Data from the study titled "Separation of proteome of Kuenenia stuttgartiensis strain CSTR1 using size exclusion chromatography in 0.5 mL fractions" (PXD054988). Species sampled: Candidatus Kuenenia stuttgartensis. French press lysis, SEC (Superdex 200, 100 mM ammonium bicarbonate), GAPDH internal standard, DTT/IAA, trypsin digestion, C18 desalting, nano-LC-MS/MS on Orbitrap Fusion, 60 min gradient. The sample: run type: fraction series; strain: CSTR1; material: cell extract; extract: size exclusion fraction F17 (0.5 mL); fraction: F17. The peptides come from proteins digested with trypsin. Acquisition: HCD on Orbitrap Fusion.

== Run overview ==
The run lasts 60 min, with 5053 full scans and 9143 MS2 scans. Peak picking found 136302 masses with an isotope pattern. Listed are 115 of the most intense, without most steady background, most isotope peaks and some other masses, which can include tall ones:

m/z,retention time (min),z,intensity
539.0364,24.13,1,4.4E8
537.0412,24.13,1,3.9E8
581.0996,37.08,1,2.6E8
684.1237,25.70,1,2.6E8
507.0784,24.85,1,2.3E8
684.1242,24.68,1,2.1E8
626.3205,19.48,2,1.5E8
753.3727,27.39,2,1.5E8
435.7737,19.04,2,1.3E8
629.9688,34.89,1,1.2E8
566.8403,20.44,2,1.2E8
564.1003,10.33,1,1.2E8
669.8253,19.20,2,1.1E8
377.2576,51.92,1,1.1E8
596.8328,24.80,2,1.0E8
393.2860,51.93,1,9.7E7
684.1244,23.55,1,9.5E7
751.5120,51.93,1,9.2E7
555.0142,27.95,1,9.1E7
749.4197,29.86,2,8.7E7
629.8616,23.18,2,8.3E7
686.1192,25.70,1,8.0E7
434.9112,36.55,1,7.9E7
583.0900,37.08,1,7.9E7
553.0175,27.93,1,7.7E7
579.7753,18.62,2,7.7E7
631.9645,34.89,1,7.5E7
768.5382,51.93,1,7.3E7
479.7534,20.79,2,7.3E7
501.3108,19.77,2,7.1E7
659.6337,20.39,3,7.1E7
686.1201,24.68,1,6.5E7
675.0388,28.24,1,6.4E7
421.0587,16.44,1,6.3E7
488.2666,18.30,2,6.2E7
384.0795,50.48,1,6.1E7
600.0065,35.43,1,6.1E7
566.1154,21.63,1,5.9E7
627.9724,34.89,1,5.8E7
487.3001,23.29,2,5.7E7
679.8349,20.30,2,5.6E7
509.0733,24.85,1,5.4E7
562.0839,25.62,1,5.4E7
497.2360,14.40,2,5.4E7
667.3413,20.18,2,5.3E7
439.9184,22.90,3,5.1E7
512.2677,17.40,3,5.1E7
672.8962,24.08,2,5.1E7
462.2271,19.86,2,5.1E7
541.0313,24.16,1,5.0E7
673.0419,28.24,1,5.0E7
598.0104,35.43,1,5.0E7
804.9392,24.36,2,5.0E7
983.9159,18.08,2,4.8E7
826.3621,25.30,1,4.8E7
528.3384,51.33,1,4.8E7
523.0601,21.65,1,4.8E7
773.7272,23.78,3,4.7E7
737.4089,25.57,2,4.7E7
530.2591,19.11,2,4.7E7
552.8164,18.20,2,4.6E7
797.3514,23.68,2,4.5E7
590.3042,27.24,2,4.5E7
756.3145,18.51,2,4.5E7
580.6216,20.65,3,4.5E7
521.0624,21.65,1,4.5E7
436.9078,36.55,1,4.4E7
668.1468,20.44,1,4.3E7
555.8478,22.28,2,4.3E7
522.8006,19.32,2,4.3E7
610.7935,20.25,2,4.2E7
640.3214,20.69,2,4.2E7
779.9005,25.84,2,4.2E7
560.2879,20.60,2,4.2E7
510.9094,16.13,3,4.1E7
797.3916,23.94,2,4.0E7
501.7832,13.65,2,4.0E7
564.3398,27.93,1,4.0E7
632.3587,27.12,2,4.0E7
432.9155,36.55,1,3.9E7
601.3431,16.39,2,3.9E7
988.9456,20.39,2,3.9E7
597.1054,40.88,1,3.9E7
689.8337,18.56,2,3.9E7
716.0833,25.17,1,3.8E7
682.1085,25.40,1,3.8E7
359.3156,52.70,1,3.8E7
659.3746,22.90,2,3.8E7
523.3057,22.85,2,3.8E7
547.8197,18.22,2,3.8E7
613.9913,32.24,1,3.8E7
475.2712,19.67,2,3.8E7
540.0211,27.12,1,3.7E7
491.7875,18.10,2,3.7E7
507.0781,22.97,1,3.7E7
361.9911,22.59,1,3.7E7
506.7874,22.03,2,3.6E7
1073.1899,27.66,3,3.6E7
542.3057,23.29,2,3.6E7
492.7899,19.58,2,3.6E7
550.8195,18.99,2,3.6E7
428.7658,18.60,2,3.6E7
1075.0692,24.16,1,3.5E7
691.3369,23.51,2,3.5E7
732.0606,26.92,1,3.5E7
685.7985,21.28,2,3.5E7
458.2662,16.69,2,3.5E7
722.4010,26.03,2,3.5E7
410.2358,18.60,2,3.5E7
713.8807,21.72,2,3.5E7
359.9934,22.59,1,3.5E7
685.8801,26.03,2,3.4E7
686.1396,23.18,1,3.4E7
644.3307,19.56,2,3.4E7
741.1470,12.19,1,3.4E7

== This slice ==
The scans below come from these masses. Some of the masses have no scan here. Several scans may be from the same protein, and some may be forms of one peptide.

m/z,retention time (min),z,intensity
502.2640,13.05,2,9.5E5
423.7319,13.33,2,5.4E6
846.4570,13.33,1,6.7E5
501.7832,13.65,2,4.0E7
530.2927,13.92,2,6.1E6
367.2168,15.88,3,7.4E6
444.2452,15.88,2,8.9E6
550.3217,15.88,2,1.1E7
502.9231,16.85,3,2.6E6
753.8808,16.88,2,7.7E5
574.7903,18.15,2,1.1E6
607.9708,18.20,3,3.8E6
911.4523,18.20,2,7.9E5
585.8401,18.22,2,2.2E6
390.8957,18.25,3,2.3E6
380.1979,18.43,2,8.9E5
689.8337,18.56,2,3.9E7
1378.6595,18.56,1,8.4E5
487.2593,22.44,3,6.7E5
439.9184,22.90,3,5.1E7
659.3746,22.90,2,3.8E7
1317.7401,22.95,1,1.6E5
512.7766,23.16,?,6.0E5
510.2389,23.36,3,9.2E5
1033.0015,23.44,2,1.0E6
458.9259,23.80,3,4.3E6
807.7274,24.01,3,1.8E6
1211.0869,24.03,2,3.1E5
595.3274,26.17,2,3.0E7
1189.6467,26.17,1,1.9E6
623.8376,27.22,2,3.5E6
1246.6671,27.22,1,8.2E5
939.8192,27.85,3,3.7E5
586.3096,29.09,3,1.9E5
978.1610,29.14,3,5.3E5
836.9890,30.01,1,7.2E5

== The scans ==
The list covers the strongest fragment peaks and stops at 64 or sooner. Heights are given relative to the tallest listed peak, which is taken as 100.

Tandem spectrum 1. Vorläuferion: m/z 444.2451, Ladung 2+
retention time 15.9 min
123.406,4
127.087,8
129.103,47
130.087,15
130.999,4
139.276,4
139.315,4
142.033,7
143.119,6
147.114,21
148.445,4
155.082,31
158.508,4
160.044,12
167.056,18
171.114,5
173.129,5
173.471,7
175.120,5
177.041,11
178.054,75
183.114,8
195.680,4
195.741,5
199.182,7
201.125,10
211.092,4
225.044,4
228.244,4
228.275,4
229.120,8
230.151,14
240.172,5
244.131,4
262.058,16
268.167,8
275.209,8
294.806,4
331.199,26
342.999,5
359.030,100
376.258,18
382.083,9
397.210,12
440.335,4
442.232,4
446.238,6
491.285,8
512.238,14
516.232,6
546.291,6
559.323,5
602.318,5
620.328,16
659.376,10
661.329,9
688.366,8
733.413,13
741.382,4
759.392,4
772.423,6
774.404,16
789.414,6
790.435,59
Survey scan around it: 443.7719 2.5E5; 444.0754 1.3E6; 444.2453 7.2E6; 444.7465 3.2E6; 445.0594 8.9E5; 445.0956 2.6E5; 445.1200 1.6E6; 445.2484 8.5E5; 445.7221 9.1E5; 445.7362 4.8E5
Ions assigned: a2 = 127.09; y1-H2O = 129.10; y1-NH3 = 130.09; y1 = 147.11; b2 = 155.08; a3 = 240.17; b3 = 268.17; y2 = 275.21; y3 = 376.26; b4 = 397.21; y4 = 491.29; b5 = 512.24; y5-H2O = 602.32; y5 = 620.33; y6 = 733.41; b7 = 741.38; y7-H2O = 772.42; y7 = 790.44
Possible peptides: {"PGIEDTKK": "99%"}
Source protein: LL-diaminopimelate aminotransferase (dapC, Q1Q3U7, Kuenenia stuttgartiensis)

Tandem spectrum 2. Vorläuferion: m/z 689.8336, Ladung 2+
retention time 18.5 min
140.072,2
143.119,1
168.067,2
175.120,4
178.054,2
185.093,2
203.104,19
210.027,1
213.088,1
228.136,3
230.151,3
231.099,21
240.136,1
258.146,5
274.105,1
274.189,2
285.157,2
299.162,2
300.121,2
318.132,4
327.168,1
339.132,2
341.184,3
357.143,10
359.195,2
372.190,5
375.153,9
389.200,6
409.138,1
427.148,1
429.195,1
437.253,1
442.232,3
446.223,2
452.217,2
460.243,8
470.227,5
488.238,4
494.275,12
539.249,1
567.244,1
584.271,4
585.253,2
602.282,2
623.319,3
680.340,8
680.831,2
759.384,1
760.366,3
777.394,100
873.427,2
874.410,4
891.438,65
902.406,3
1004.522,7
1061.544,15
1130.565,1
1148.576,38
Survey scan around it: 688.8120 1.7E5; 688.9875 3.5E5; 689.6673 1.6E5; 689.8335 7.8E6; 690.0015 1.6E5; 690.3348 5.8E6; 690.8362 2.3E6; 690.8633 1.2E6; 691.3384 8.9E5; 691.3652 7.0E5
Ions assigned: y1 = 175.12; a2 = 203.10; b2-H2O = 213.09; int IN = 228.14; b2 = 231.10; int SGI-H2O = 240.14; int SGI = 258.15; int ESG = 274.11; y2 = 274.19; int GIN = 285.16; b3-H2O = 300.12; b3 = 318.13; b4-H2O = 357.14; int SGIN = 372.19; b4 = 375.15; y7(2+) = 389.20; y3 = 437.25; y8(2+) = 446.22; a5 = 460.24; b5-H2O = 470.23; b5 = 488.24; y4 = 494.28; b6-H2O = 584.27; b6-NH3 = 585.25; b6 = 602.28; y5 = 623.32; y6 = 680.34; precursor-H2O(2+) = 680.83; y7-H2O = 759.38; y7-NH3 = 760.37; y7 = 777.39; y8-H2O = 873.43; y8-NH3 = 874.41; y8 = 891.44; y9 = 1004.52; y10 = 1061.54; y11-H2O = 1130.57; y11 = 1148.58
Possible peptides: {"TESGINPGEGYVR": "99%"}
Source protein: LL-diaminopimelate aminotransferase (dapC, Q1Q3U7, Kuenenia stuttgartiensis)

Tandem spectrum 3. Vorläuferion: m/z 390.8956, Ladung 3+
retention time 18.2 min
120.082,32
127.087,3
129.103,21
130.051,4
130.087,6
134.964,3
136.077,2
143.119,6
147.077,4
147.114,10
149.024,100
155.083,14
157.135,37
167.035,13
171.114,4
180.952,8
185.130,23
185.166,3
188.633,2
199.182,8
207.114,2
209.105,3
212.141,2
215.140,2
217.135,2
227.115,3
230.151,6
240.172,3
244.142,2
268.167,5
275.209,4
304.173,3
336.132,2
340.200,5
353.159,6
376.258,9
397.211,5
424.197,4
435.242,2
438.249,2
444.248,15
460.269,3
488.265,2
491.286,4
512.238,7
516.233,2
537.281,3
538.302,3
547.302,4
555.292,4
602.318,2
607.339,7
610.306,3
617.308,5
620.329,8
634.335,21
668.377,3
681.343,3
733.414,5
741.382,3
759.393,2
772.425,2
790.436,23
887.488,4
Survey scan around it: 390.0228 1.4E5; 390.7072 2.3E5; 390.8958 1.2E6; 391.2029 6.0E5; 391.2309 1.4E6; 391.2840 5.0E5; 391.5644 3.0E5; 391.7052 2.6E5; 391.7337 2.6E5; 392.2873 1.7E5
Relative to scan 1, the neutral mass is about 283.19 Da heavier. The peaks in common include scan 1's y1, y2, y3, y4, y5, y6 and y7.
Ions assigned: y1-H2O = 129.10; y1-NH3 = 130.09; y1 = 147.11; a2 = 157.14; b2 = 185.13; y3(2+) = 188.63; int PGI = 268.17; y2 = 275.21; y3 = 376.26; int PGIE = 397.21; y8-H2O(2+) = 435.24; y8(2+) = 444.25; y4 = 491.29; int PGIED = 512.24; y5-H2O = 602.32; y5 = 620.33; y6 = 733.41; y7-H2O = 772.43; y7 = 790.44; y8 = 887.49
Possible peptides: {"ALVPGIEDTKK": "99%"}
Source protein: LL-diaminopimelate aminotransferase (dapC, Q1Q3U7, Kuenenia stuttgartiensis)

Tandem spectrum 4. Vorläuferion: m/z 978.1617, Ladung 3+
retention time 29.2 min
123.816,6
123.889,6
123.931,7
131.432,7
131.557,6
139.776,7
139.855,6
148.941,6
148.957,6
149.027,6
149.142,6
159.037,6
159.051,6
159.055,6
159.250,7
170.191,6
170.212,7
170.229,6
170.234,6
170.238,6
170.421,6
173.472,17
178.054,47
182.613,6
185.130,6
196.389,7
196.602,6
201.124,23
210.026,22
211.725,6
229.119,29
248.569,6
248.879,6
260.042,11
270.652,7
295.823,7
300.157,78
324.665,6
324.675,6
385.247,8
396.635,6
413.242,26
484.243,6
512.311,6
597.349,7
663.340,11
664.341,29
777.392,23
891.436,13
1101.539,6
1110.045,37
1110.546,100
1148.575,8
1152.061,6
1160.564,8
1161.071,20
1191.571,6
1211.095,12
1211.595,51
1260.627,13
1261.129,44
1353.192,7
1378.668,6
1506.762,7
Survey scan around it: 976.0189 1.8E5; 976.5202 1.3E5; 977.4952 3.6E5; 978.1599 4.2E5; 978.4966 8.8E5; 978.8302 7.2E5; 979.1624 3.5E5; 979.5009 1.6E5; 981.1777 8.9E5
Against scan 2, the neutral mass is about 1553.81 Da heavier. Recurring here: scan 2's y7, y8 and y11.
Ions assigned: a2 = 201.12; b2 = 229.12; b3 = 300.16; a4 = 385.25; b4 = 413.24; b5 = 512.31; y7 = 777.39; y8 = 891.44; y21-NH3(2+) = 1101.54; y21(2+) = 1110.05; y11 = 1148.58; y22-NH3(2+) = 1152.06; y22(2+) = 1160.56; y22(2+)+i = 1161.07; y23(2+) = 1211.10; b24-NH3(2+) = 1211.60; y24(2+) = 1260.63; y13 = 1378.67; y14 = 1506.76
Possible peptides: {"DIAIVTTPGGWISDKTESGINPGEGYVR": "90%"}
Source protein: LL-diaminopimelate aminotransferase (dapC, Q1Q3U7, Kuenenia stuttgartiensis)

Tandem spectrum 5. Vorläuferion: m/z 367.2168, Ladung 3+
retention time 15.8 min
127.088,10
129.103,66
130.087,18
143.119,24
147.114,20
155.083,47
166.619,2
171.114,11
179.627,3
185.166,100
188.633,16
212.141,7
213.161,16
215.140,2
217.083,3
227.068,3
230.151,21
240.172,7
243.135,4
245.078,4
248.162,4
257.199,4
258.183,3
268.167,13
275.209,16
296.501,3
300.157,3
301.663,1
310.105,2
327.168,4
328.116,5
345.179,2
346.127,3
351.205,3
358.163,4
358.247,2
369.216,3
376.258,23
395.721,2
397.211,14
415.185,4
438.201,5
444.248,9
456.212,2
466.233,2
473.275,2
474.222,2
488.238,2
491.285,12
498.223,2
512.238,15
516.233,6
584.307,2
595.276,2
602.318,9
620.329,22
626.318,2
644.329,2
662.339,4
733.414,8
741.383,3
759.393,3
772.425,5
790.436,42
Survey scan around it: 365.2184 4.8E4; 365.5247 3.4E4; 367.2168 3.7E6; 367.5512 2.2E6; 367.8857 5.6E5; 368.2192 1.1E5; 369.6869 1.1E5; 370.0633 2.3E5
Compared with scan 3, this peptide measures about 71.04 Da lighter. Recurring here: that scan's y2, y3, y3(2+), y4, y5, y6, y7 and y8(2+).
Ions assigned: int PG-CO = 127.09; y1-H2O = 129.10; y1-NH3 = 130.09; int GI-CO = 143.12; y1 = 147.11; int PG = 155.08; int GI = 171.11; y3-H2O(2+) = 179.63; a2 = 185.17; y3(2+) = 188.63; int TK-H2O = 212.14; b2 = 213.16; int IE-CO = 215.14; int DT = 217.08; int ED-H2O = 227.07; int TK = 230.15; int IE = 243.14; int ED = 245.08; y2-H2O = 257.20; y2-NH3 = 258.18; int PGI = 268.17; y2 = 275.21; y8(3+) = 296.50; int GIE = 300.16; y5-H2O(2+) = 301.66; int DTK-H2O = 327.17; int EDT-H2O = 328.12; int DTK = 345.18; int EDT = 346.13; int IED = 358.16; y3-H2O = 358.25; y3 = 376.26; y7(2+) = 395.72; int PGIE = 397.21; int GIED = 415.19; y8(2+) = 444.25; y4-H2O = 473.28; int EDTK = 474.22; y4 = 491.29; int PGIED = 512.24; y5-H2O = 602.32; y5 = 620.33; y6 = 733.41; y7-H2O = 772.43; y7 = 790.44
Possible peptides: {"LVPGIEDTKK": "99%"}
Source protein: LL-diaminopimelate aminotransferase (dapC, Q1Q3U7, Kuenenia stuttgartiensis)

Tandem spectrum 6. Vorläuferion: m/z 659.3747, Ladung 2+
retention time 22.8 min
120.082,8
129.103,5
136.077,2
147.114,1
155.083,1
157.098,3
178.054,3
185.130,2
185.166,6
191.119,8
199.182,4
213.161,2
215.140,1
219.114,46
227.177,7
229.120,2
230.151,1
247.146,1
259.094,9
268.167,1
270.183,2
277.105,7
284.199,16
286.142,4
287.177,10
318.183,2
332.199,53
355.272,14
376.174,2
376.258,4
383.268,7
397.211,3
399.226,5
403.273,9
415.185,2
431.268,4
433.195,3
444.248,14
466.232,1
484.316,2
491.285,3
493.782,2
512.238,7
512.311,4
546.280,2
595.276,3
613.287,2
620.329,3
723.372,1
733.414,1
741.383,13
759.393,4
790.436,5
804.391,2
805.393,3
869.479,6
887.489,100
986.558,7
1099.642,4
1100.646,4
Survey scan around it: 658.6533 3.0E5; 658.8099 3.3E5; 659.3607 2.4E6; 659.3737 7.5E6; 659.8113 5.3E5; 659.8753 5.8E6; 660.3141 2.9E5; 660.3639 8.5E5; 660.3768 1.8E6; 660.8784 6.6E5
Compared with scan 3, this peptide measures about 147.07 Da heavier. Recurring here: scan 3's y1, y3, y4, y5, y6, y7, y8 and y8(2+). Shifted by that mass: that scan's b2 to 332.20 (b3 here).
Ions assigned: imm(F) = 120.08; y1-H2O = 129.10; y1 = 147.11; int PG = 155.08; int AL = 185.13; int LV-CO = 185.17; a2 = 191.12; int LV = 213.16; b2 = 219.11; int TK = 230.15; int PGI = 268.17; int ALV = 284.20; b3 = 332.20; y3 = 376.26; int PGIE = 397.21; a4 = 403.27; int GIED = 415.19; b4 = 431.27; y8(2+) = 444.25; y4 = 491.29; y9(2+) = 493.78; int PGIED = 512.24; int PGIEDT = 613.29; y5 = 620.33; y6 = 733.41; y7 = 790.44; y8-H2O = 869.48; y8 = 887.49; y9 = 986.56; y10 = 1099.64; y10+i = 1100.65
Possible peptides: {"FALVPGIEDTKK": "99%"}
Source protein: LL-diaminopimelate aminotransferase (dapC, Q1Q3U7, Kuenenia stuttgartiensis)

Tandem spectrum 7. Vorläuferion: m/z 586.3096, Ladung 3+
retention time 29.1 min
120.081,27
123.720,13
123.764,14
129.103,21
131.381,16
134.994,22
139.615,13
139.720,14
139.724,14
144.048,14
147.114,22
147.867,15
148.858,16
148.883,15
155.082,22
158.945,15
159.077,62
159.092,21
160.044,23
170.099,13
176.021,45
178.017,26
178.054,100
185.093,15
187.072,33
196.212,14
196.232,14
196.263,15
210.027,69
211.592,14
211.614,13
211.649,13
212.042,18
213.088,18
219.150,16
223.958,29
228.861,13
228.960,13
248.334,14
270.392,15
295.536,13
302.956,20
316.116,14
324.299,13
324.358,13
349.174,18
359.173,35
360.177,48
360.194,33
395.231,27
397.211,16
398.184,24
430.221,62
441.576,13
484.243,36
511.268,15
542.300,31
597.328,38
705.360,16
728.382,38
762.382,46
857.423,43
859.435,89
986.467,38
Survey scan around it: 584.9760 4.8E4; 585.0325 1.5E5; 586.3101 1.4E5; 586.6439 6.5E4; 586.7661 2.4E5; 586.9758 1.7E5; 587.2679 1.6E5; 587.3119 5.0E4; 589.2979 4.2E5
Ions assigned: y1-H2O = 129.10; y1 = 147.11; imm(W) = 159.09; b2 = 185.09; y3 = 349.17; int PDIA = 397.21; int PGGW = 398.18; y8(2+) = 430.22; b5 = 484.24; int PGGWI = 511.27; b6 = 597.33; y6 = 705.36; y7 = 762.38; y8 = 859.44
Possible peptides: {"SPDIAIVTTPGGWISDK": "99%"}
Source protein: LL-diaminopimelate aminotransferase (dapC, Q1Q3U7, Kuenenia stuttgartiensis)

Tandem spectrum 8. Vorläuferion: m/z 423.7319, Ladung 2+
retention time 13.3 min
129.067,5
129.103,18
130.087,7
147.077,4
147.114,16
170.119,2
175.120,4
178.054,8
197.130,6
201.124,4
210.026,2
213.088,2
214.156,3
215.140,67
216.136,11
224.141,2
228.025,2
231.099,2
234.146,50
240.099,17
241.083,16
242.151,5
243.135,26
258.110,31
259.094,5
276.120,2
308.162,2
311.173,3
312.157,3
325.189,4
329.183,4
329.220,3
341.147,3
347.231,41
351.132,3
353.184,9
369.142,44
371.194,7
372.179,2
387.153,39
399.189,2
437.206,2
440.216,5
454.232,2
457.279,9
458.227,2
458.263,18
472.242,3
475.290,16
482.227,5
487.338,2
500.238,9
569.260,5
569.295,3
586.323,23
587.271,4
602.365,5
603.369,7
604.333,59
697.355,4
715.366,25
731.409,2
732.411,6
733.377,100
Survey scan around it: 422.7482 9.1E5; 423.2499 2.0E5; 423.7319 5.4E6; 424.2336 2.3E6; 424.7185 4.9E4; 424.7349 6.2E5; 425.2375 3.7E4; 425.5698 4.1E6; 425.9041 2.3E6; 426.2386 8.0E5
Ions assigned: y1-H2O = 129.10; y1-NH3 = 130.09; y1 = 147.11; int LS = 201.12; int QL-CO = 214.16; a2 = 215.14; y2-H2O = 216.14; int EE-CO = 231.10; y2 = 234.15; int EQ-H2O = 240.10; int EE-H2O = 241.08; int QL = 242.15; b2 = 243.14; int EQ = 258.11; int EE = 259.09; int QLS-H2O = 311.17; int QLS = 329.18; y3-H2O = 329.22; y3 = 347.23; int EQL-H2O = 353.18; int EEQ-H2O = 369.14; int EQL = 371.19; b3 = 372.18; int EEQ = 387.15; y4-H2O = 457.28; int EQLS = 458.23; y4-NH3 = 458.26; a4 = 472.24; y4 = 475.29; b4-H2O = 482.23; b4 = 500.24; y5-H2O = 586.32; y5 = 604.33; y6-H2O = 715.37; y6 = 733.38
Possible peptides: {"IEEQLSK": "99%"}
Source protein: LL-diaminopimelate aminotransferase (dapC, Q1Q3U7, Kuenenia stuttgartiensis)

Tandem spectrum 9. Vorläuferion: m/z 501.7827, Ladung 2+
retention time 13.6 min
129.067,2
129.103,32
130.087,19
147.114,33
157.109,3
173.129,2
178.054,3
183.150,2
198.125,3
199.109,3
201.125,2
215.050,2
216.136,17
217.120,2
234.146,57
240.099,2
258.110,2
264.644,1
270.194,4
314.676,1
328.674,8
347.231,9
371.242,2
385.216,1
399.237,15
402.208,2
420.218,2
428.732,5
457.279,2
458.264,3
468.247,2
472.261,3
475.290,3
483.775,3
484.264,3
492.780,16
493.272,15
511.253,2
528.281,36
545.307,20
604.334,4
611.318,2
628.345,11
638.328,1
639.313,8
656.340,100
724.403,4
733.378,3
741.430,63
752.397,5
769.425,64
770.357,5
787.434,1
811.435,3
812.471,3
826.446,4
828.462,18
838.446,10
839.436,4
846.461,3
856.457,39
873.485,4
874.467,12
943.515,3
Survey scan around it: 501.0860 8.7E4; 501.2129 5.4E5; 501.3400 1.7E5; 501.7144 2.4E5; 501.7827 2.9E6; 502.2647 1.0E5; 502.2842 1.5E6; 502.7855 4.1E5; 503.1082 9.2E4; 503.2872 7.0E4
Relative to scan 8, this peptide measures about 156.10 Da heavier. The peaks in common include that scan's y1, y2, y3, y4, y5 and y6. Shifted by that mass: scan 8's b2 to 399.24 (b3 here), b3 to 528.28 (b4 here), b4 to 656.34 (b5 here).
Ions assigned: y1-H2O = 129.10; y1-NH3 = 130.09; y1 = 147.11; int LS-CO = 173.13; int LS = 201.13; y2-H2O = 216.14; y2-NH3 = 217.12; y2 = 234.15; int EQ-H2O = 240.10; int EQ = 258.11; b4(2+) = 264.64; b2 = 270.19; b5(2+) = 328.67; y3 = 347.23; a3 = 371.24; b6(2+) = 385.22; b3 = 399.24; b7-NH3(2+) = 420.22; b7(2+) = 428.73; y4-H2O = 457.28; y4-NH3 = 458.26; y4 = 475.29; precursor-H2O(2+) = 492.78; precursor-NH3(2+) = 493.27; b4-NH3 = 511.25; b4 = 528.28; y5 = 604.33; a5 = 628.35; b5-H2O = 638.33; b5-NH3 = 639.31; b5 = 656.34; y6 = 733.38; a6 = 741.43; b6-NH3 = 752.40; b6 = 769.43; a7 = 828.46; b7-H2O = 838.45; b7-NH3 = 839.44; y7 = 846.46; b7 = 856.46
Possible peptides: {"RIEEQLSK": "99%"}
Source protein: LL-diaminopimelate aminotransferase (dapC, Q1Q3U7, Kuenenia stuttgartiensis)

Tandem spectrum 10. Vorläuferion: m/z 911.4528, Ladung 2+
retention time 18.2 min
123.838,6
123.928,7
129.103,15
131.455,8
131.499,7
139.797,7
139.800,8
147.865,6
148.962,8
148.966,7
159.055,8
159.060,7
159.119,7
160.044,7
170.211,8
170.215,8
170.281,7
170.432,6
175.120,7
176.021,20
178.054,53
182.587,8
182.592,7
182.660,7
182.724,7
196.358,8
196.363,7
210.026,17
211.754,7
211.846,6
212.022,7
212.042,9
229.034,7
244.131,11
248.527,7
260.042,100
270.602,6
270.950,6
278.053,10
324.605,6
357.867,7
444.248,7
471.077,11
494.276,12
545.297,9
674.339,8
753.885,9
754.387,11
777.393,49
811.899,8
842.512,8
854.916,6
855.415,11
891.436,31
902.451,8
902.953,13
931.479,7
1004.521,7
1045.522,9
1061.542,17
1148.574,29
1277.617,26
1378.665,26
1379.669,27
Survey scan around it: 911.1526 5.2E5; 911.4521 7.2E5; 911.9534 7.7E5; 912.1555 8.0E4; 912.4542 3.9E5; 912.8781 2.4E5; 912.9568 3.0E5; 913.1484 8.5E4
Against scan 2, the neutral mass is about 443.24 Da heavier. Recurring here: that scan's y1, y4, y7, y8, y9, y10 and y11. Shifted by that mass: that scan's b2 to 674.34 (b6 here), b5 to 931.48 (b9 here), b6 to 1045.52 (b10 here).
Ions assigned: y1 = 175.12; b4 = 444.25; y4 = 494.28; b5 = 545.30; b6 = 674.34; y14(2+) = 753.89; y14(2+)+i = 754.39; y7 = 777.39; y16(2+) = 854.92; y16(2+)+i = 855.42; y8 = 891.44; precursor-H2O(2+) = 902.45; precursor-H2O(2+)+i = 902.95; b9 = 931.48; y9 = 1004.52; b10 = 1045.52; y10 = 1061.54; y11 = 1148.57; y12 = 1277.62; y13 = 1378.67; y13+i = 1379.67
Possible peptides: {"ISDKTESGINPGEGYVR": "99%"}
Source protein: LL-diaminopimelate aminotransferase (dapC, Q1Q3U7, Kuenenia stuttgartiensis)

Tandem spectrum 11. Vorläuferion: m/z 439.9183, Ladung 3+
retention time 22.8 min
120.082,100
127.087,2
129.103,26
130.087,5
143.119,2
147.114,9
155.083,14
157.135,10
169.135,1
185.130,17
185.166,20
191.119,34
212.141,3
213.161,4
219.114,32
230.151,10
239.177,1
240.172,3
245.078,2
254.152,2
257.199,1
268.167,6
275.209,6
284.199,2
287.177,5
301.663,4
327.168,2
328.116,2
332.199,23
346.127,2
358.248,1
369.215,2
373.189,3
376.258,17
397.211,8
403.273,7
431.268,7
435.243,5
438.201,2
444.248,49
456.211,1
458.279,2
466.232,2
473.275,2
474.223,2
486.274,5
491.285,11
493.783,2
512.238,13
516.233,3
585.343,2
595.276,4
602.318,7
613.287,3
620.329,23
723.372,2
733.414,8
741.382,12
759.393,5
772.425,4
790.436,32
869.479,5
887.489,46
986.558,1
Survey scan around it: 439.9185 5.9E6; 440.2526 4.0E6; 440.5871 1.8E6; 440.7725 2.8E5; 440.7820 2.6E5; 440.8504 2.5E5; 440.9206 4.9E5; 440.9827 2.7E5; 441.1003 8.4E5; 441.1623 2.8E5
Same neutral mass as scan 6, at another charge and at about the same time. Shared peaks include scan 6's y4, y5, y6, y7, y8, y8(2+), y9 and y9(2+).
Ions assigned: imm(F) = 120.08; int PG-CO = 127.09; y1-H2O = 129.10; y1-NH3 = 130.09; y1 = 147.11; int PG = 155.08; int AL-CO = 157.14; int AL = 185.13; int LV-CO = 185.17; a2 = 191.12; int TK-H2O = 212.14; int LV = 213.16; b2 = 219.11; int TK = 230.15; int ED = 245.08; int VPG = 254.15; y2-H2O = 257.20; int PGI = 268.17; y2 = 275.21; int ALV = 284.20; y5-H2O(2+) = 301.66; int EDT-H2O = 328.12; b3 = 332.20; int EDT = 346.13; y3-H2O = 358.25; y3 = 376.26; int PGIE = 397.21; a4 = 403.27; b4 = 431.27; y8-H2O(2+) = 435.24; y8(2+) = 444.25; y4-H2O = 473.28; int EDTK = 474.22; y4 = 491.29; y9(2+) = 493.78; int PGIED = 512.24; b6 = 585.34; y5-H2O = 602.32; int PGIEDT = 613.29; y5 = 620.33; y6 = 733.41; y7-H2O = 772.43; y7 = 790.44; y8-H2O = 869.48; y8 = 887.49; y9 = 986.56
Possible peptides: {"FALVPGIEDTKK": "99%"}
Source protein: LL-diaminopimelate aminotransferase (dapC, Q1Q3U7, Kuenenia stuttgartiensis)

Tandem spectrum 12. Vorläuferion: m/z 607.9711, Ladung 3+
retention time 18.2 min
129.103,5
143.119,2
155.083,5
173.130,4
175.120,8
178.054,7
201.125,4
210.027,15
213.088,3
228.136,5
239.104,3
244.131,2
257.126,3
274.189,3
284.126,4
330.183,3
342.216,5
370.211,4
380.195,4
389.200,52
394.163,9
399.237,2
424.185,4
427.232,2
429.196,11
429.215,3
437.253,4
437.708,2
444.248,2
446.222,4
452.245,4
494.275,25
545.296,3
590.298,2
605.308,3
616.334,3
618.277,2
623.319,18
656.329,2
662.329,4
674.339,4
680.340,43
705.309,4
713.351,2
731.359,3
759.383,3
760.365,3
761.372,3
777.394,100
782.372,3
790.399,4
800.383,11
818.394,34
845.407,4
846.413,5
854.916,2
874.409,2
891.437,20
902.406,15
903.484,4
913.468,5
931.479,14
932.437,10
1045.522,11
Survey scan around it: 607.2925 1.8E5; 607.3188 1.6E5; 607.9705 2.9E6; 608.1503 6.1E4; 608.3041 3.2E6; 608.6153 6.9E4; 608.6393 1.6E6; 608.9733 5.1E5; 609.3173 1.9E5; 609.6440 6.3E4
The same neutral mass as scan 10, at another charge and at about the same time. Recurring here: that scan's b6, b9, b10, y1, y4, y7, y8 and y16(2+).
Ions assigned: int PG = 155.08; a2 = 173.13; y1 = 175.12; b2 = 201.13; int IN = 228.14; int DK = 244.13; y2 = 274.19; int PGE = 284.13; y7-H2O(2+) = 380.20; y7(2+) = 389.20; y3 = 437.25; y8-NH3(2+) = 437.71; b4 = 444.25; y8(2+) = 446.22; y4 = 494.28; b5 = 545.30; y5-H2O = 605.31; y5 = 623.32; b6-H2O = 656.33; y6-H2O = 662.33; b6 = 674.34; y6 = 680.34; y7-H2O = 759.38; y7-NH3 = 760.37; b7 = 761.37; y7 = 777.39; a8 = 790.40; b8-H2O = 800.38; b8 = 818.39; y16(2+) = 854.92; y8-NH3 = 874.41; y8 = 891.44; a9 = 903.48; b9-H2O = 913.47; b9 = 931.48; b10 = 1045.52
Possible peptides: {"ISDKTESGINPGEGYVR": "99%"}
Source protein: LL-diaminopimelate aminotransferase (dapC, Q1Q3U7, Kuenenia stuttgartiensis)

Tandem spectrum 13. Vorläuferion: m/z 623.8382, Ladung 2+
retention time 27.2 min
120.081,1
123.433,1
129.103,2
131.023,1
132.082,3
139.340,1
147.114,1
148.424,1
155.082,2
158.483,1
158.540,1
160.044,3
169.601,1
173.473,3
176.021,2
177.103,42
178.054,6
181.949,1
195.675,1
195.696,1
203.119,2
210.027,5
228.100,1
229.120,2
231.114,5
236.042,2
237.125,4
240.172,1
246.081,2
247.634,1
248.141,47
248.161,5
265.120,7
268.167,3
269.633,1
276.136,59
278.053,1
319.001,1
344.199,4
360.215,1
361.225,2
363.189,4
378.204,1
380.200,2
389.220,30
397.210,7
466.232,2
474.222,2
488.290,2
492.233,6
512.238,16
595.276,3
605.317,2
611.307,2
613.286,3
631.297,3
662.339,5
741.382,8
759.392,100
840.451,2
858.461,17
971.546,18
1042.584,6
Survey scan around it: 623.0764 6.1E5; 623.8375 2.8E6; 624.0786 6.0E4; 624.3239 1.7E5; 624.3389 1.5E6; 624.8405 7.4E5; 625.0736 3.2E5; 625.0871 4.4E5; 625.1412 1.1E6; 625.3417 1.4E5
Ions assigned: imm(F) = 120.08; y1-H2O = 129.10; y1 = 147.11; int PG = 155.08; a1 = 177.10; a2 = 248.14; y2 = 248.16; int PGI = 268.17; b2 = 276.14; a3 = 361.23; y3 = 363.19; y7(2+) = 380.20; b3 = 389.22; int PGIE = 397.21; y4-H2O = 474.22; b4 = 488.29; y4 = 492.23; int PGIED = 512.24; y5 = 605.32; int PGIEDT = 613.29; y6 = 662.34; y7-H2O = 741.38; y7 = 759.39; y8-H2O = 840.45; y8 = 858.46; y9 = 971.55; y10 = 1042.58
Possible peptides: {"[Carbamidomethyl]-FALVPGIEDTK": "85%"}
Source protein: LL-diaminopimelate aminotransferase (dapC, Q1Q3U7, Kuenenia stuttgartiensis)

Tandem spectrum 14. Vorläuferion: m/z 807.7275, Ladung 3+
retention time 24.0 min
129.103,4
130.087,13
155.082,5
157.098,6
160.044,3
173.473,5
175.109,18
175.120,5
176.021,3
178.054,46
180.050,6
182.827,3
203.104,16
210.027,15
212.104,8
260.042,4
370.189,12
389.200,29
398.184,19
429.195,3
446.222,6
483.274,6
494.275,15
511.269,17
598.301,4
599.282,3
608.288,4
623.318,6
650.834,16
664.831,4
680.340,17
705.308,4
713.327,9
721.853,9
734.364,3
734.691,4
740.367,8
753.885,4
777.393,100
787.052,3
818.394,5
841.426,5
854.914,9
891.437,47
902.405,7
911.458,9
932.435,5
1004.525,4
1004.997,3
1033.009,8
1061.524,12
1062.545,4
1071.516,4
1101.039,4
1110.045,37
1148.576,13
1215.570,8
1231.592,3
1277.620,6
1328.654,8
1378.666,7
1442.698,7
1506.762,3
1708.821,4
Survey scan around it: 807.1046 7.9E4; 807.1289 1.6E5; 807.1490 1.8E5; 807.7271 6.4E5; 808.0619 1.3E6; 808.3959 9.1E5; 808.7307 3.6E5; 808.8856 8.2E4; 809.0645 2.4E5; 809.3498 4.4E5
Relative to scan 4, this peptide measures about 511.30 Da lighter. Recurring here: that scan's y7, y8, y11, y13, y14 and y21(2+).
Ions assigned: int PG = 155.08; a2 = 175.11; y1 = 175.12; b2 = 203.10; int NP = 212.10; y7(2+) = 389.20; int PGGW = 398.18; y8(2+) = 446.22; y4 = 494.28; int PGGWI = 511.27; int PGGWIS = 598.30; y5 = 623.32; y6 = 680.34; y21(3+) = 740.37; y14(2+) = 753.89; y7 = 777.39; y16(2+) = 854.91; y8 = 891.44; y17(2+) = 911.46; y9 = 1004.53; y19(2+) = 1033.01; y21-H2O(2+) = 1101.04; y21(2+) = 1110.05; y11 = 1148.58; y12 = 1277.62; y13 = 1378.67; y14 = 1506.76; y16 = 1708.82
Possible peptides: {"TTPGGWISDKTESGINPGEGYVR": "99%"}
Source protein: LL-diaminopimelate aminotransferase (dapC, Q1Q3U7, Kuenenia stuttgartiensis)

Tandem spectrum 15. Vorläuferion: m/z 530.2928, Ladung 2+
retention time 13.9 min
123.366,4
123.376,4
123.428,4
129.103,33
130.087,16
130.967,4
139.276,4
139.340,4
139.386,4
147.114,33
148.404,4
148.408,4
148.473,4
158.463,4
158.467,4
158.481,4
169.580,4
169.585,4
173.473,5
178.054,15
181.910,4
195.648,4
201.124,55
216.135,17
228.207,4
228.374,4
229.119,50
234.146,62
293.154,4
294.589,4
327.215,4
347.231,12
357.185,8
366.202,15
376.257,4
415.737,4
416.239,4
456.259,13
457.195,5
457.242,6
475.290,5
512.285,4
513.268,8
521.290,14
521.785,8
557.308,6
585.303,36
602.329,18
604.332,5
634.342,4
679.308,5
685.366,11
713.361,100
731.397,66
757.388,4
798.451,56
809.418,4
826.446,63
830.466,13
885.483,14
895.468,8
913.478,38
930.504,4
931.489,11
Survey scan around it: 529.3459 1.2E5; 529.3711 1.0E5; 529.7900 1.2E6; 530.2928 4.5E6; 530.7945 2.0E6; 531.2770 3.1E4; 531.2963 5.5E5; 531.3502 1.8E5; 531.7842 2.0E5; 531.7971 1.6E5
Against scan 9, this peptide measures about 57.02 Da heavier. Shared peaks include that scan's y1, y2, y3, y4 and y5. Moved by the same mass, divided by the ion's charge: scan 9's b2 to 327.22, b3 to 456.26, b4 to 585.30, b4(2+) to 293.15, b5 to 713.36.
Ions assigned: y1-H2O = 129.10; y1-NH3 = 130.09; y1 = 147.11; int LS = 201.12; y2-H2O = 216.14; y2 = 234.15; b4(2+) = 293.15; b2 = 327.22; y3 = 347.23; b5(2+) = 357.19; b3 = 456.26; b7(2+) = 457.24; y4 = 475.29; precursor-H2O(2+) = 521.29; precursor-NH3(2+) = 521.79; a4 = 557.31; b4 = 585.30; y5 = 604.33; a5 = 685.37; b5 = 713.36; a6 = 798.45; b6-NH3 = 809.42; b6 = 826.45; a7 = 885.48; b7-H2O = 895.47; b7 = 913.48
Possible peptides: {"[Carbamidomethyl]-RIEEQLSK": "65%"}
Source protein: LL-diaminopimelate aminotransferase (dapC, Q1Q3U7, Kuenenia stuttgartiensis), if the peptide is right

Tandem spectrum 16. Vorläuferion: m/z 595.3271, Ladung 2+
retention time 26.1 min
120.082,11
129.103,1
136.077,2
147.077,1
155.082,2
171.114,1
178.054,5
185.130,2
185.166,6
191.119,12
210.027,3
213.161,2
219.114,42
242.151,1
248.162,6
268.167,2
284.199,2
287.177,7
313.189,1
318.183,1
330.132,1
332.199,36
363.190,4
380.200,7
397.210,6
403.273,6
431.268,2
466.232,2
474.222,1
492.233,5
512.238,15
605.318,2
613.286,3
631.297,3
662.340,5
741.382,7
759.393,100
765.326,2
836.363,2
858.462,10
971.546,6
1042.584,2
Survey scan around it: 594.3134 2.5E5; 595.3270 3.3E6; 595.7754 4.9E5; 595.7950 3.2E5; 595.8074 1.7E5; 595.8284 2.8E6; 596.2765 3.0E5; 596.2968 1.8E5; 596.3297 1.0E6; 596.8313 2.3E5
Compared with scan 13, the neutral mass is about 57.02 Da lighter. The peaks in common include that scan's y4, y5, y6, y7, y7(2+), y8, y9 and y10. Moved by the same mass: that scan's b2 to 219.11, b3 to 332.20, b4 to 431.27.
Ions assigned: imm(F) = 120.08; y1-H2O = 129.10; int PG = 155.08; int GI = 171.11; int AL = 185.13; int LV-CO = 185.17; a2 = 191.12; int LV = 213.16; b2 = 219.11; y2 = 248.16; int PGI = 268.17; int ALV = 284.20; b3 = 332.20; y3 = 363.19; y7(2+) = 380.20; int PGIE = 397.21; a4 = 403.27; b4 = 431.27; y4-H2O = 474.22; y4 = 492.23; int PGIED = 512.24; y5 = 605.32; int PGIEDT = 613.29; y6 = 662.34; y7-H2O = 741.38; y7 = 759.39; y8 = 858.46; y9 = 971.55; y10 = 1042.58
Possible peptides: {"FALVPGIEDTK": "99%"}
Source protein: LL-diaminopimelate aminotransferase (dapC, Q1Q3U7, Kuenenia stuttgartiensis)

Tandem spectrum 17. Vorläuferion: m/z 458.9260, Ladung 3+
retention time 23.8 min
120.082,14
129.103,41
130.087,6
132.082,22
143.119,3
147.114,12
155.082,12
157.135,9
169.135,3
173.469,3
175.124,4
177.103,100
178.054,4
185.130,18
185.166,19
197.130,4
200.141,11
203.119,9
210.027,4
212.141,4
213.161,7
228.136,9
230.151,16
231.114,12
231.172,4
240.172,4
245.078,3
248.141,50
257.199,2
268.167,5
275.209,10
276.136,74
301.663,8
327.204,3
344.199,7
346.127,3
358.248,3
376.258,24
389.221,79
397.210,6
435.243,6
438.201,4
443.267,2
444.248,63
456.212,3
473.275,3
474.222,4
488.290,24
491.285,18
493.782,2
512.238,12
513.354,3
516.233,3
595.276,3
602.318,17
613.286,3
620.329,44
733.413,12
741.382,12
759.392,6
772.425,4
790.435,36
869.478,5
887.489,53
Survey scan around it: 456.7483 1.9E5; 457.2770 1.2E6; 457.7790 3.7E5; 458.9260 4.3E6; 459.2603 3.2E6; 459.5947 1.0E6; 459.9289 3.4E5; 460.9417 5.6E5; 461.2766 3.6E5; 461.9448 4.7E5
Against scan 6, this peptide measures about 57.02 Da heavier. Shared peaks include that scan's y3, y4, y5, y6, y7, y8, y8(2+) and y9(2+). Shifted by that mass: that scan's b2 to 276.14, b3 to 389.22, b4 to 488.29.
Ions assigned: imm(F) = 120.08; y1-H2O = 129.10; y1-NH3 = 130.09; y1 = 147.11; int PG = 155.08; int AL-CO = 157.14; int VP-CO = 169.14; a1 = 177.10; int AL = 185.13; int LV-CO = 185.17; int VP = 197.13; int TK-H2O = 212.14; int LV = 213.16; int TK = 230.15; int ED = 245.08; a2 = 248.14; y2-H2O = 257.20; int PGI = 268.17; y2 = 275.21; b2 = 276.14; y5-H2O(2+) = 301.66; int EDT = 346.13; y3-H2O = 358.25; y3 = 376.26; b3 = 389.22; int PGIE = 397.21; y8-H2O(2+) = 435.24; y8(2+) = 444.25; y4-H2O = 473.28; int EDTK = 474.22; b4 = 488.29; y4 = 491.29; y9(2+) = 493.78; int PGIED = 512.24; y5-H2O = 602.32; int PGIEDT = 613.29; y5 = 620.33; y6 = 733.41; y7-H2O = 772.43; y7 = 790.44; y8-H2O = 869.48; y8 = 887.49
Possible peptides: {"[Carbamidomethyl]-FALVPGIEDTKK": "75%"}
Source protein: LL-diaminopimelate aminotransferase (dapC, Q1Q3U7, Kuenenia stuttgartiensis), if the peptide is right

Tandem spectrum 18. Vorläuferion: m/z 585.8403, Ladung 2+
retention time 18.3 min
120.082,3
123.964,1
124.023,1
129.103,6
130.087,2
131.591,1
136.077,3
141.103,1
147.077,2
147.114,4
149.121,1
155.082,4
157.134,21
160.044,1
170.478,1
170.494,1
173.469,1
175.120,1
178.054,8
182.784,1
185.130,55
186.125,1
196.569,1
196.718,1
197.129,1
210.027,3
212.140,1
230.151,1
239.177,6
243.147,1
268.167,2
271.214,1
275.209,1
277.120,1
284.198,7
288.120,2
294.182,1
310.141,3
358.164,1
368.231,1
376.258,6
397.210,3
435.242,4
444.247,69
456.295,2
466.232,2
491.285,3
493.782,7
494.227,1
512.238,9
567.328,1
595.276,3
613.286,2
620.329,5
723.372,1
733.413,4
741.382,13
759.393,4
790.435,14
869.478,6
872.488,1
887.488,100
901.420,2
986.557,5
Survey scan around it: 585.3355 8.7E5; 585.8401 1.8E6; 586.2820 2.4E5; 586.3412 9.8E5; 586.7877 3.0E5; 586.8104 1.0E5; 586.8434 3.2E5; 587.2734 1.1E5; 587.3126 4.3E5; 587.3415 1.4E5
The same neutral mass as scan 3, in a different charge state and at about the same time. The peaks in common include that scan's y2, y3, y4, y5, y6, y7, y8 and y8(2+).
Ions assigned: y1-H2O = 129.10; y1-NH3 = 130.09; y1 = 147.11; int PG = 155.08; a2 = 157.13; b2 = 185.13; int VP = 197.13; int TK-H2O = 212.14; int TK = 230.15; int PGI = 268.17; y2 = 275.21; b3 = 284.20; int IED = 358.16; y3 = 376.26; int PGIE = 397.21; y8-H2O(2+) = 435.24; y8(2+) = 444.25; y4 = 491.29; y9(2+) = 493.78; int PGIED = 512.24; int PGIEDT = 613.29; y5 = 620.33; y6 = 733.41; y7 = 790.44; y8-H2O = 869.48; y8 = 887.49; y9 = 986.56
Possible peptides: {"ALVPGIEDTKK": "99%"}
Source protein: LL-diaminopimelate aminotransferase (dapC, Q1Q3U7, Kuenenia stuttgartiensis)

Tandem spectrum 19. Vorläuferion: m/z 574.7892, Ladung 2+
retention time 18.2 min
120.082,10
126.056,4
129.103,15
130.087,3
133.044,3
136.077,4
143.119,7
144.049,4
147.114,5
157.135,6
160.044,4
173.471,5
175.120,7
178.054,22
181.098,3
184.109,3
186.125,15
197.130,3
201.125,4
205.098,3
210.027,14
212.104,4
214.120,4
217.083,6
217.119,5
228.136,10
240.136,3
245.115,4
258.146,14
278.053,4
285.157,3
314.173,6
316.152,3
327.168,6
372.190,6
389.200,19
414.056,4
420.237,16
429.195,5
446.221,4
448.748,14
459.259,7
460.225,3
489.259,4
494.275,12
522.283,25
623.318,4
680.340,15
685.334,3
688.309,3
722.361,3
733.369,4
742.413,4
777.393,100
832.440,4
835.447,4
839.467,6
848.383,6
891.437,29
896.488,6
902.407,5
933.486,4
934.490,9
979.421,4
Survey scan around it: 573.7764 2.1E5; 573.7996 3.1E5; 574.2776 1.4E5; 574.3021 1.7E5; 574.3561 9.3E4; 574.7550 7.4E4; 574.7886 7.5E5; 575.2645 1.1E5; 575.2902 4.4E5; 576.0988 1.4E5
Against scan 2, the neutral mass is about 230.09 Da lighter. The peaks in common include that scan's y1, y4, y5, y6, y7, y7(2+), y8 and y8(2+). Moved by the same mass: scan 2's b5 to 258.15 (b3 here), b6 to 372.19 (b4 here).
Ions assigned: imm(Y) = 136.08; y1 = 175.12; b3-H2O = 240.14; b3 = 258.15; int GIN = 285.16; b4 = 372.19; y7(2+) = 389.20; y8(2+) = 446.22; y4 = 494.28; y5 = 623.32; y6 = 680.34; y7 = 777.39; y8 = 891.44
Possible peptides: {"SGINPGEGYVR": "99%"}
Source protein: LL-diaminopimelate aminotransferase (dapC, Q1Q3U7, Kuenenia stuttgartiensis)

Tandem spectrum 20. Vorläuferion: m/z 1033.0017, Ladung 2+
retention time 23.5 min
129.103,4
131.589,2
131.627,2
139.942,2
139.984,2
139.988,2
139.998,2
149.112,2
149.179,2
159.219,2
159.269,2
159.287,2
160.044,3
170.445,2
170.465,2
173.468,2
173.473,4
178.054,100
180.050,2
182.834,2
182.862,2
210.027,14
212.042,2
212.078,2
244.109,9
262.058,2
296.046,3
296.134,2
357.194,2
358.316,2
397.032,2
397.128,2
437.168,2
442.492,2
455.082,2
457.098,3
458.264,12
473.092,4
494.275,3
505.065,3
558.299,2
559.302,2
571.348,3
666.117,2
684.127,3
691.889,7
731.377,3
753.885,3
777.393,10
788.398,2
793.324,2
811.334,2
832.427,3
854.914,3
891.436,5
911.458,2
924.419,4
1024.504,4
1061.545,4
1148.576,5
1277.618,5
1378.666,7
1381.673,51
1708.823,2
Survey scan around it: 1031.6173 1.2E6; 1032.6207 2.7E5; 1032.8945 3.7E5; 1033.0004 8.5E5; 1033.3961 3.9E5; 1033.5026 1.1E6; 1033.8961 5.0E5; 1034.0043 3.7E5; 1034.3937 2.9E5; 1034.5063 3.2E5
Against scan 12, this peptide measures about 243.10 Da heavier. The peaks in common include scan 12's y4, y7, y8 and y16(2+). Moved by the same mass: that scan's b5 to 788.40 (b7 here).
Ions assigned: b2 = 244.11; b3 = 357.19; y4 = 494.28; y14(2+) = 753.89; y7 = 777.39; b7 = 788.40; y16(2+) = 854.91; y8 = 891.44; y17(2+) = 911.46; precursor-NH3(2+) = 1024.50; y10 = 1061.55; y11 = 1148.58; y12 = 1277.62; y13 = 1378.67; y16 = 1708.82
Possible peptides: {"GWISDKTESGINPGEGYVR": "99%"}
Source protein: LL-diaminopimelate aminotransferase (dapC, Q1Q3U7, Kuenenia stuttgartiensis)

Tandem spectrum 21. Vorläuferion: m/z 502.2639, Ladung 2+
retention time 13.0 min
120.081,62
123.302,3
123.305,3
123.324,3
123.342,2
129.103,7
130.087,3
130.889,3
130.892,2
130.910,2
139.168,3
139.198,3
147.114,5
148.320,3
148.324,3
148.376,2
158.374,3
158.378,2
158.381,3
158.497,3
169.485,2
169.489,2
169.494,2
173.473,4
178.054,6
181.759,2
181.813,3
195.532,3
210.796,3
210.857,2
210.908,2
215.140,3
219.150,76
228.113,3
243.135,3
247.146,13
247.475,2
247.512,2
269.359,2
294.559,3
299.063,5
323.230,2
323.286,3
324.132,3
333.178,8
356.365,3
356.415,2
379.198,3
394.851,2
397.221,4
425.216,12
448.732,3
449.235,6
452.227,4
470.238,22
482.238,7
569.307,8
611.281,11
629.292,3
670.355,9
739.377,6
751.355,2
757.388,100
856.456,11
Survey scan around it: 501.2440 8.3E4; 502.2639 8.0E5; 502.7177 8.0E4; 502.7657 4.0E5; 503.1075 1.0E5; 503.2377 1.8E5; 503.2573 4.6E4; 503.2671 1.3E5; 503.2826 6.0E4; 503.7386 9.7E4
Ions assigned: no assignments
Possible peptides: unassigned

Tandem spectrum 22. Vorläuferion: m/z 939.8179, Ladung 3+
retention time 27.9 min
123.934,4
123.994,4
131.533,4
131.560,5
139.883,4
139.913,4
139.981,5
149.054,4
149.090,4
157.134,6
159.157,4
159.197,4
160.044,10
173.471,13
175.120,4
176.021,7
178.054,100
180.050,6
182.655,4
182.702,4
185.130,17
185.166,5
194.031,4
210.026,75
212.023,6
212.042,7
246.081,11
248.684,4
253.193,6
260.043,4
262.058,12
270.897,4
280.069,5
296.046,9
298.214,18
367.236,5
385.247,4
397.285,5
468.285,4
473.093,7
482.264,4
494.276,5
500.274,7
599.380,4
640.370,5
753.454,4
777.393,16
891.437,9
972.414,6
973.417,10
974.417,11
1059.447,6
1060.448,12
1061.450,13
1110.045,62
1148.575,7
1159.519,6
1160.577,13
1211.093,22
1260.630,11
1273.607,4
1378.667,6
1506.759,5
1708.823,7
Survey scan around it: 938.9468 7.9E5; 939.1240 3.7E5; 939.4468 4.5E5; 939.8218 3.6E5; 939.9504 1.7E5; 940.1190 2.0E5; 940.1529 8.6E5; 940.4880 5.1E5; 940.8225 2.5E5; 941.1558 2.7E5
Against scan 4, this peptide measures about 115.03 Da lighter. Shared peaks include that scan's y8, y11, y13, y14, y21(2+), y22(2+), y23(2+) and y24(2+). Moved by the same mass: that scan's b3 to 185.13 (b2 here), b4 to 298.21 (b3 here), b5 to 397.29 (b4 here).
Ions assigned: a2 = 157.13; y1 = 175.12; b2 = 185.13; b3 = 298.21; int AIVT = 385.25; b4 = 397.29; y4 = 494.28; b6 = 599.38; b8 = 753.45; y7 = 777.39; y8 = 891.44; y21(2+) = 1110.05; y11 = 1148.58; y22(2+) = 1160.58; y23(2+) = 1211.09; y24(2+) = 1260.63; y13 = 1378.67; y14 = 1506.76; y16 = 1708.82
Possible peptides: {"IAIVTTPGGWISDKTESGINPGEGYVR": "99%"}
Source protein: LL-diaminopimelate aminotransferase (dapC, Q1Q3U7, Kuenenia stuttgartiensis)

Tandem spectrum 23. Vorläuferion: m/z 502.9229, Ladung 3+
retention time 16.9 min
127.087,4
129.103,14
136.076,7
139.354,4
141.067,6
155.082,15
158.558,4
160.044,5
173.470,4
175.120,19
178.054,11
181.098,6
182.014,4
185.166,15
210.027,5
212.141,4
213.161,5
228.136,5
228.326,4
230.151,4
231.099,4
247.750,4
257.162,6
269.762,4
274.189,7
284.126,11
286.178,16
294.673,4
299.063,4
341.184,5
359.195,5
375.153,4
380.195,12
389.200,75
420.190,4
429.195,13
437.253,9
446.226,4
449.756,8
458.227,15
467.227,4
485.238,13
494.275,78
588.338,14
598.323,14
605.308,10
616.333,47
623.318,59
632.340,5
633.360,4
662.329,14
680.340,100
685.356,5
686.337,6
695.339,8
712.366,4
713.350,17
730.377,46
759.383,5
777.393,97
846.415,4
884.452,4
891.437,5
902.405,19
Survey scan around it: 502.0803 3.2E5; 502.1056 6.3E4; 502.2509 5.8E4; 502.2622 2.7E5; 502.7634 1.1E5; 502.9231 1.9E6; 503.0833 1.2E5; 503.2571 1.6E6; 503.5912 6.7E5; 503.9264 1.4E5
Relative to scan 2, the neutral mass is about 128.09 Da heavier. Recurring here: scan 2's y2, y3, y4, y5, y6, y7, y7(2+) and y8. Moved by the same mass: that scan's b2 to 359.20 (b3 here), b3 to 446.23 (b4 here), b5 to 616.33 (b6 here), b6 to 730.38 (b7 here).
Ions assigned: int PG-CO = 127.09; imm(Y) = 136.08; int PG = 155.08; y1 = 175.12; b2-H2O = 212.14; int IN = 228.14; b2 = 230.15; int TE = 231.10; y2-NH3 = 257.16; y2 = 274.19; int PGE = 284.13; b3-H2O = 341.18; b3 = 359.20; int TESG = 375.15; y7-H2O(2+) = 380.20; y7(2+) = 389.20; y3 = 437.25; b4 = 446.23; b5-H2O = 485.24; y4 = 494.28; a6 = 588.34; b6-H2O = 598.32; y5-H2O = 605.31; b6 = 616.33; y5 = 623.32; y6-H2O = 662.33; y6 = 680.34; b7-H2O = 712.37; b7-NH3 = 713.35; b7 = 730.38; y7-H2O = 759.38; y7 = 777.39; b9 = 884.45; y8 = 891.44
Possible peptides: {"KTESGINPGEGYVR": "99%"}
Source protein: LL-diaminopimelate aminotransferase (dapC, Q1Q3U7, Kuenenia stuttgartiensis)

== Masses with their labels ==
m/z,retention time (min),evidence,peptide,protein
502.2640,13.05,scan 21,no label,-
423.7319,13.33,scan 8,IEEQLSK,dapC
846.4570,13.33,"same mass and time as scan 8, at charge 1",IEEQLSK,dapC
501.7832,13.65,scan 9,RIEEQLSK,dapC
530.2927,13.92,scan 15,[Carbamidomethyl]-RIEEQLSK (uncertain),"dapC, if the peptide is right"
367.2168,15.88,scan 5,LVPGIEDTKK,dapC
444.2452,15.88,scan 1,PGIEDTKK,dapC
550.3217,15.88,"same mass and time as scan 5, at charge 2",LVPGIEDTKK,dapC
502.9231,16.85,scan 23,KTESGINPGEGYVR,dapC
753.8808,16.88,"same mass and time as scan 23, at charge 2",KTESGINPGEGYVR,dapC
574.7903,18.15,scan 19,SGINPGEGYVR,dapC
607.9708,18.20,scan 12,ISDKTESGINPGEGYVR,dapC
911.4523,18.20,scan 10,ISDKTESGINPGEGYVR,dapC
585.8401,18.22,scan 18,ALVPGIEDTKK,dapC
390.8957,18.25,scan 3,ALVPGIEDTKK,dapC
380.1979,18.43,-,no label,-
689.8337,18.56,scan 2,TESGINPGEGYVR,dapC
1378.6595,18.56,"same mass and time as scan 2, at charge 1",TESGINPGEGYVR,dapC
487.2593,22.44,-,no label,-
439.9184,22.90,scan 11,FALVPGIEDTKK,dapC
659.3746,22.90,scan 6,FALVPGIEDTKK,dapC
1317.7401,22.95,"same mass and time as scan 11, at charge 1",FALVPGIEDTKK,dapC
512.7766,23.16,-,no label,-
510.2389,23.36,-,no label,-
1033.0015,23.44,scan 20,GWISDKTESGINPGEGYVR,dapC
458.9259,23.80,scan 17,[Carbamidomethyl]-FALVPGIEDTKK (uncertain),"dapC, if the peptide is right"
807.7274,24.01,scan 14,TTPGGWISDKTESGINPGEGYVR,dapC
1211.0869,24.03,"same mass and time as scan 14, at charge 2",TTPGGWISDKTESGINPGEGYVR,dapC
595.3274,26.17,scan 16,FALVPGIEDTK,dapC
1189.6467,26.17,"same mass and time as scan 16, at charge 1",FALVPGIEDTK,dapC
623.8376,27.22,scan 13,[Carbamidomethyl]-FALVPGIEDTK,dapC
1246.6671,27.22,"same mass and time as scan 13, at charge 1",[Carbamidomethyl]-FALVPGIEDTK,dapC
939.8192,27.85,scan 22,IAIVTTPGGWISDKTESGINPGEGYVR,dapC
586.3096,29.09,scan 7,SPDIAIVTTPGGWISDK,dapC
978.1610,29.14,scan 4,DIAIVTTPGGWISDKTESGINPGEGYVR,dapC
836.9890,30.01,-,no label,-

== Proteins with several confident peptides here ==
- Scans 1, 2, 3, 4, 5, 6, 7, 8, 9, 10, 11, 12, 13, 14, 16, 18, 19, 20, 22 and 23: 16 peptides of LL-diaminopimelate aminotransferase (dapC, Q1Q3U7, Kuenenia stuttgartiensis). These scans cover residues 341-382 and 386-393 of its 395 residues. Scans 15 and 17 may belong here too.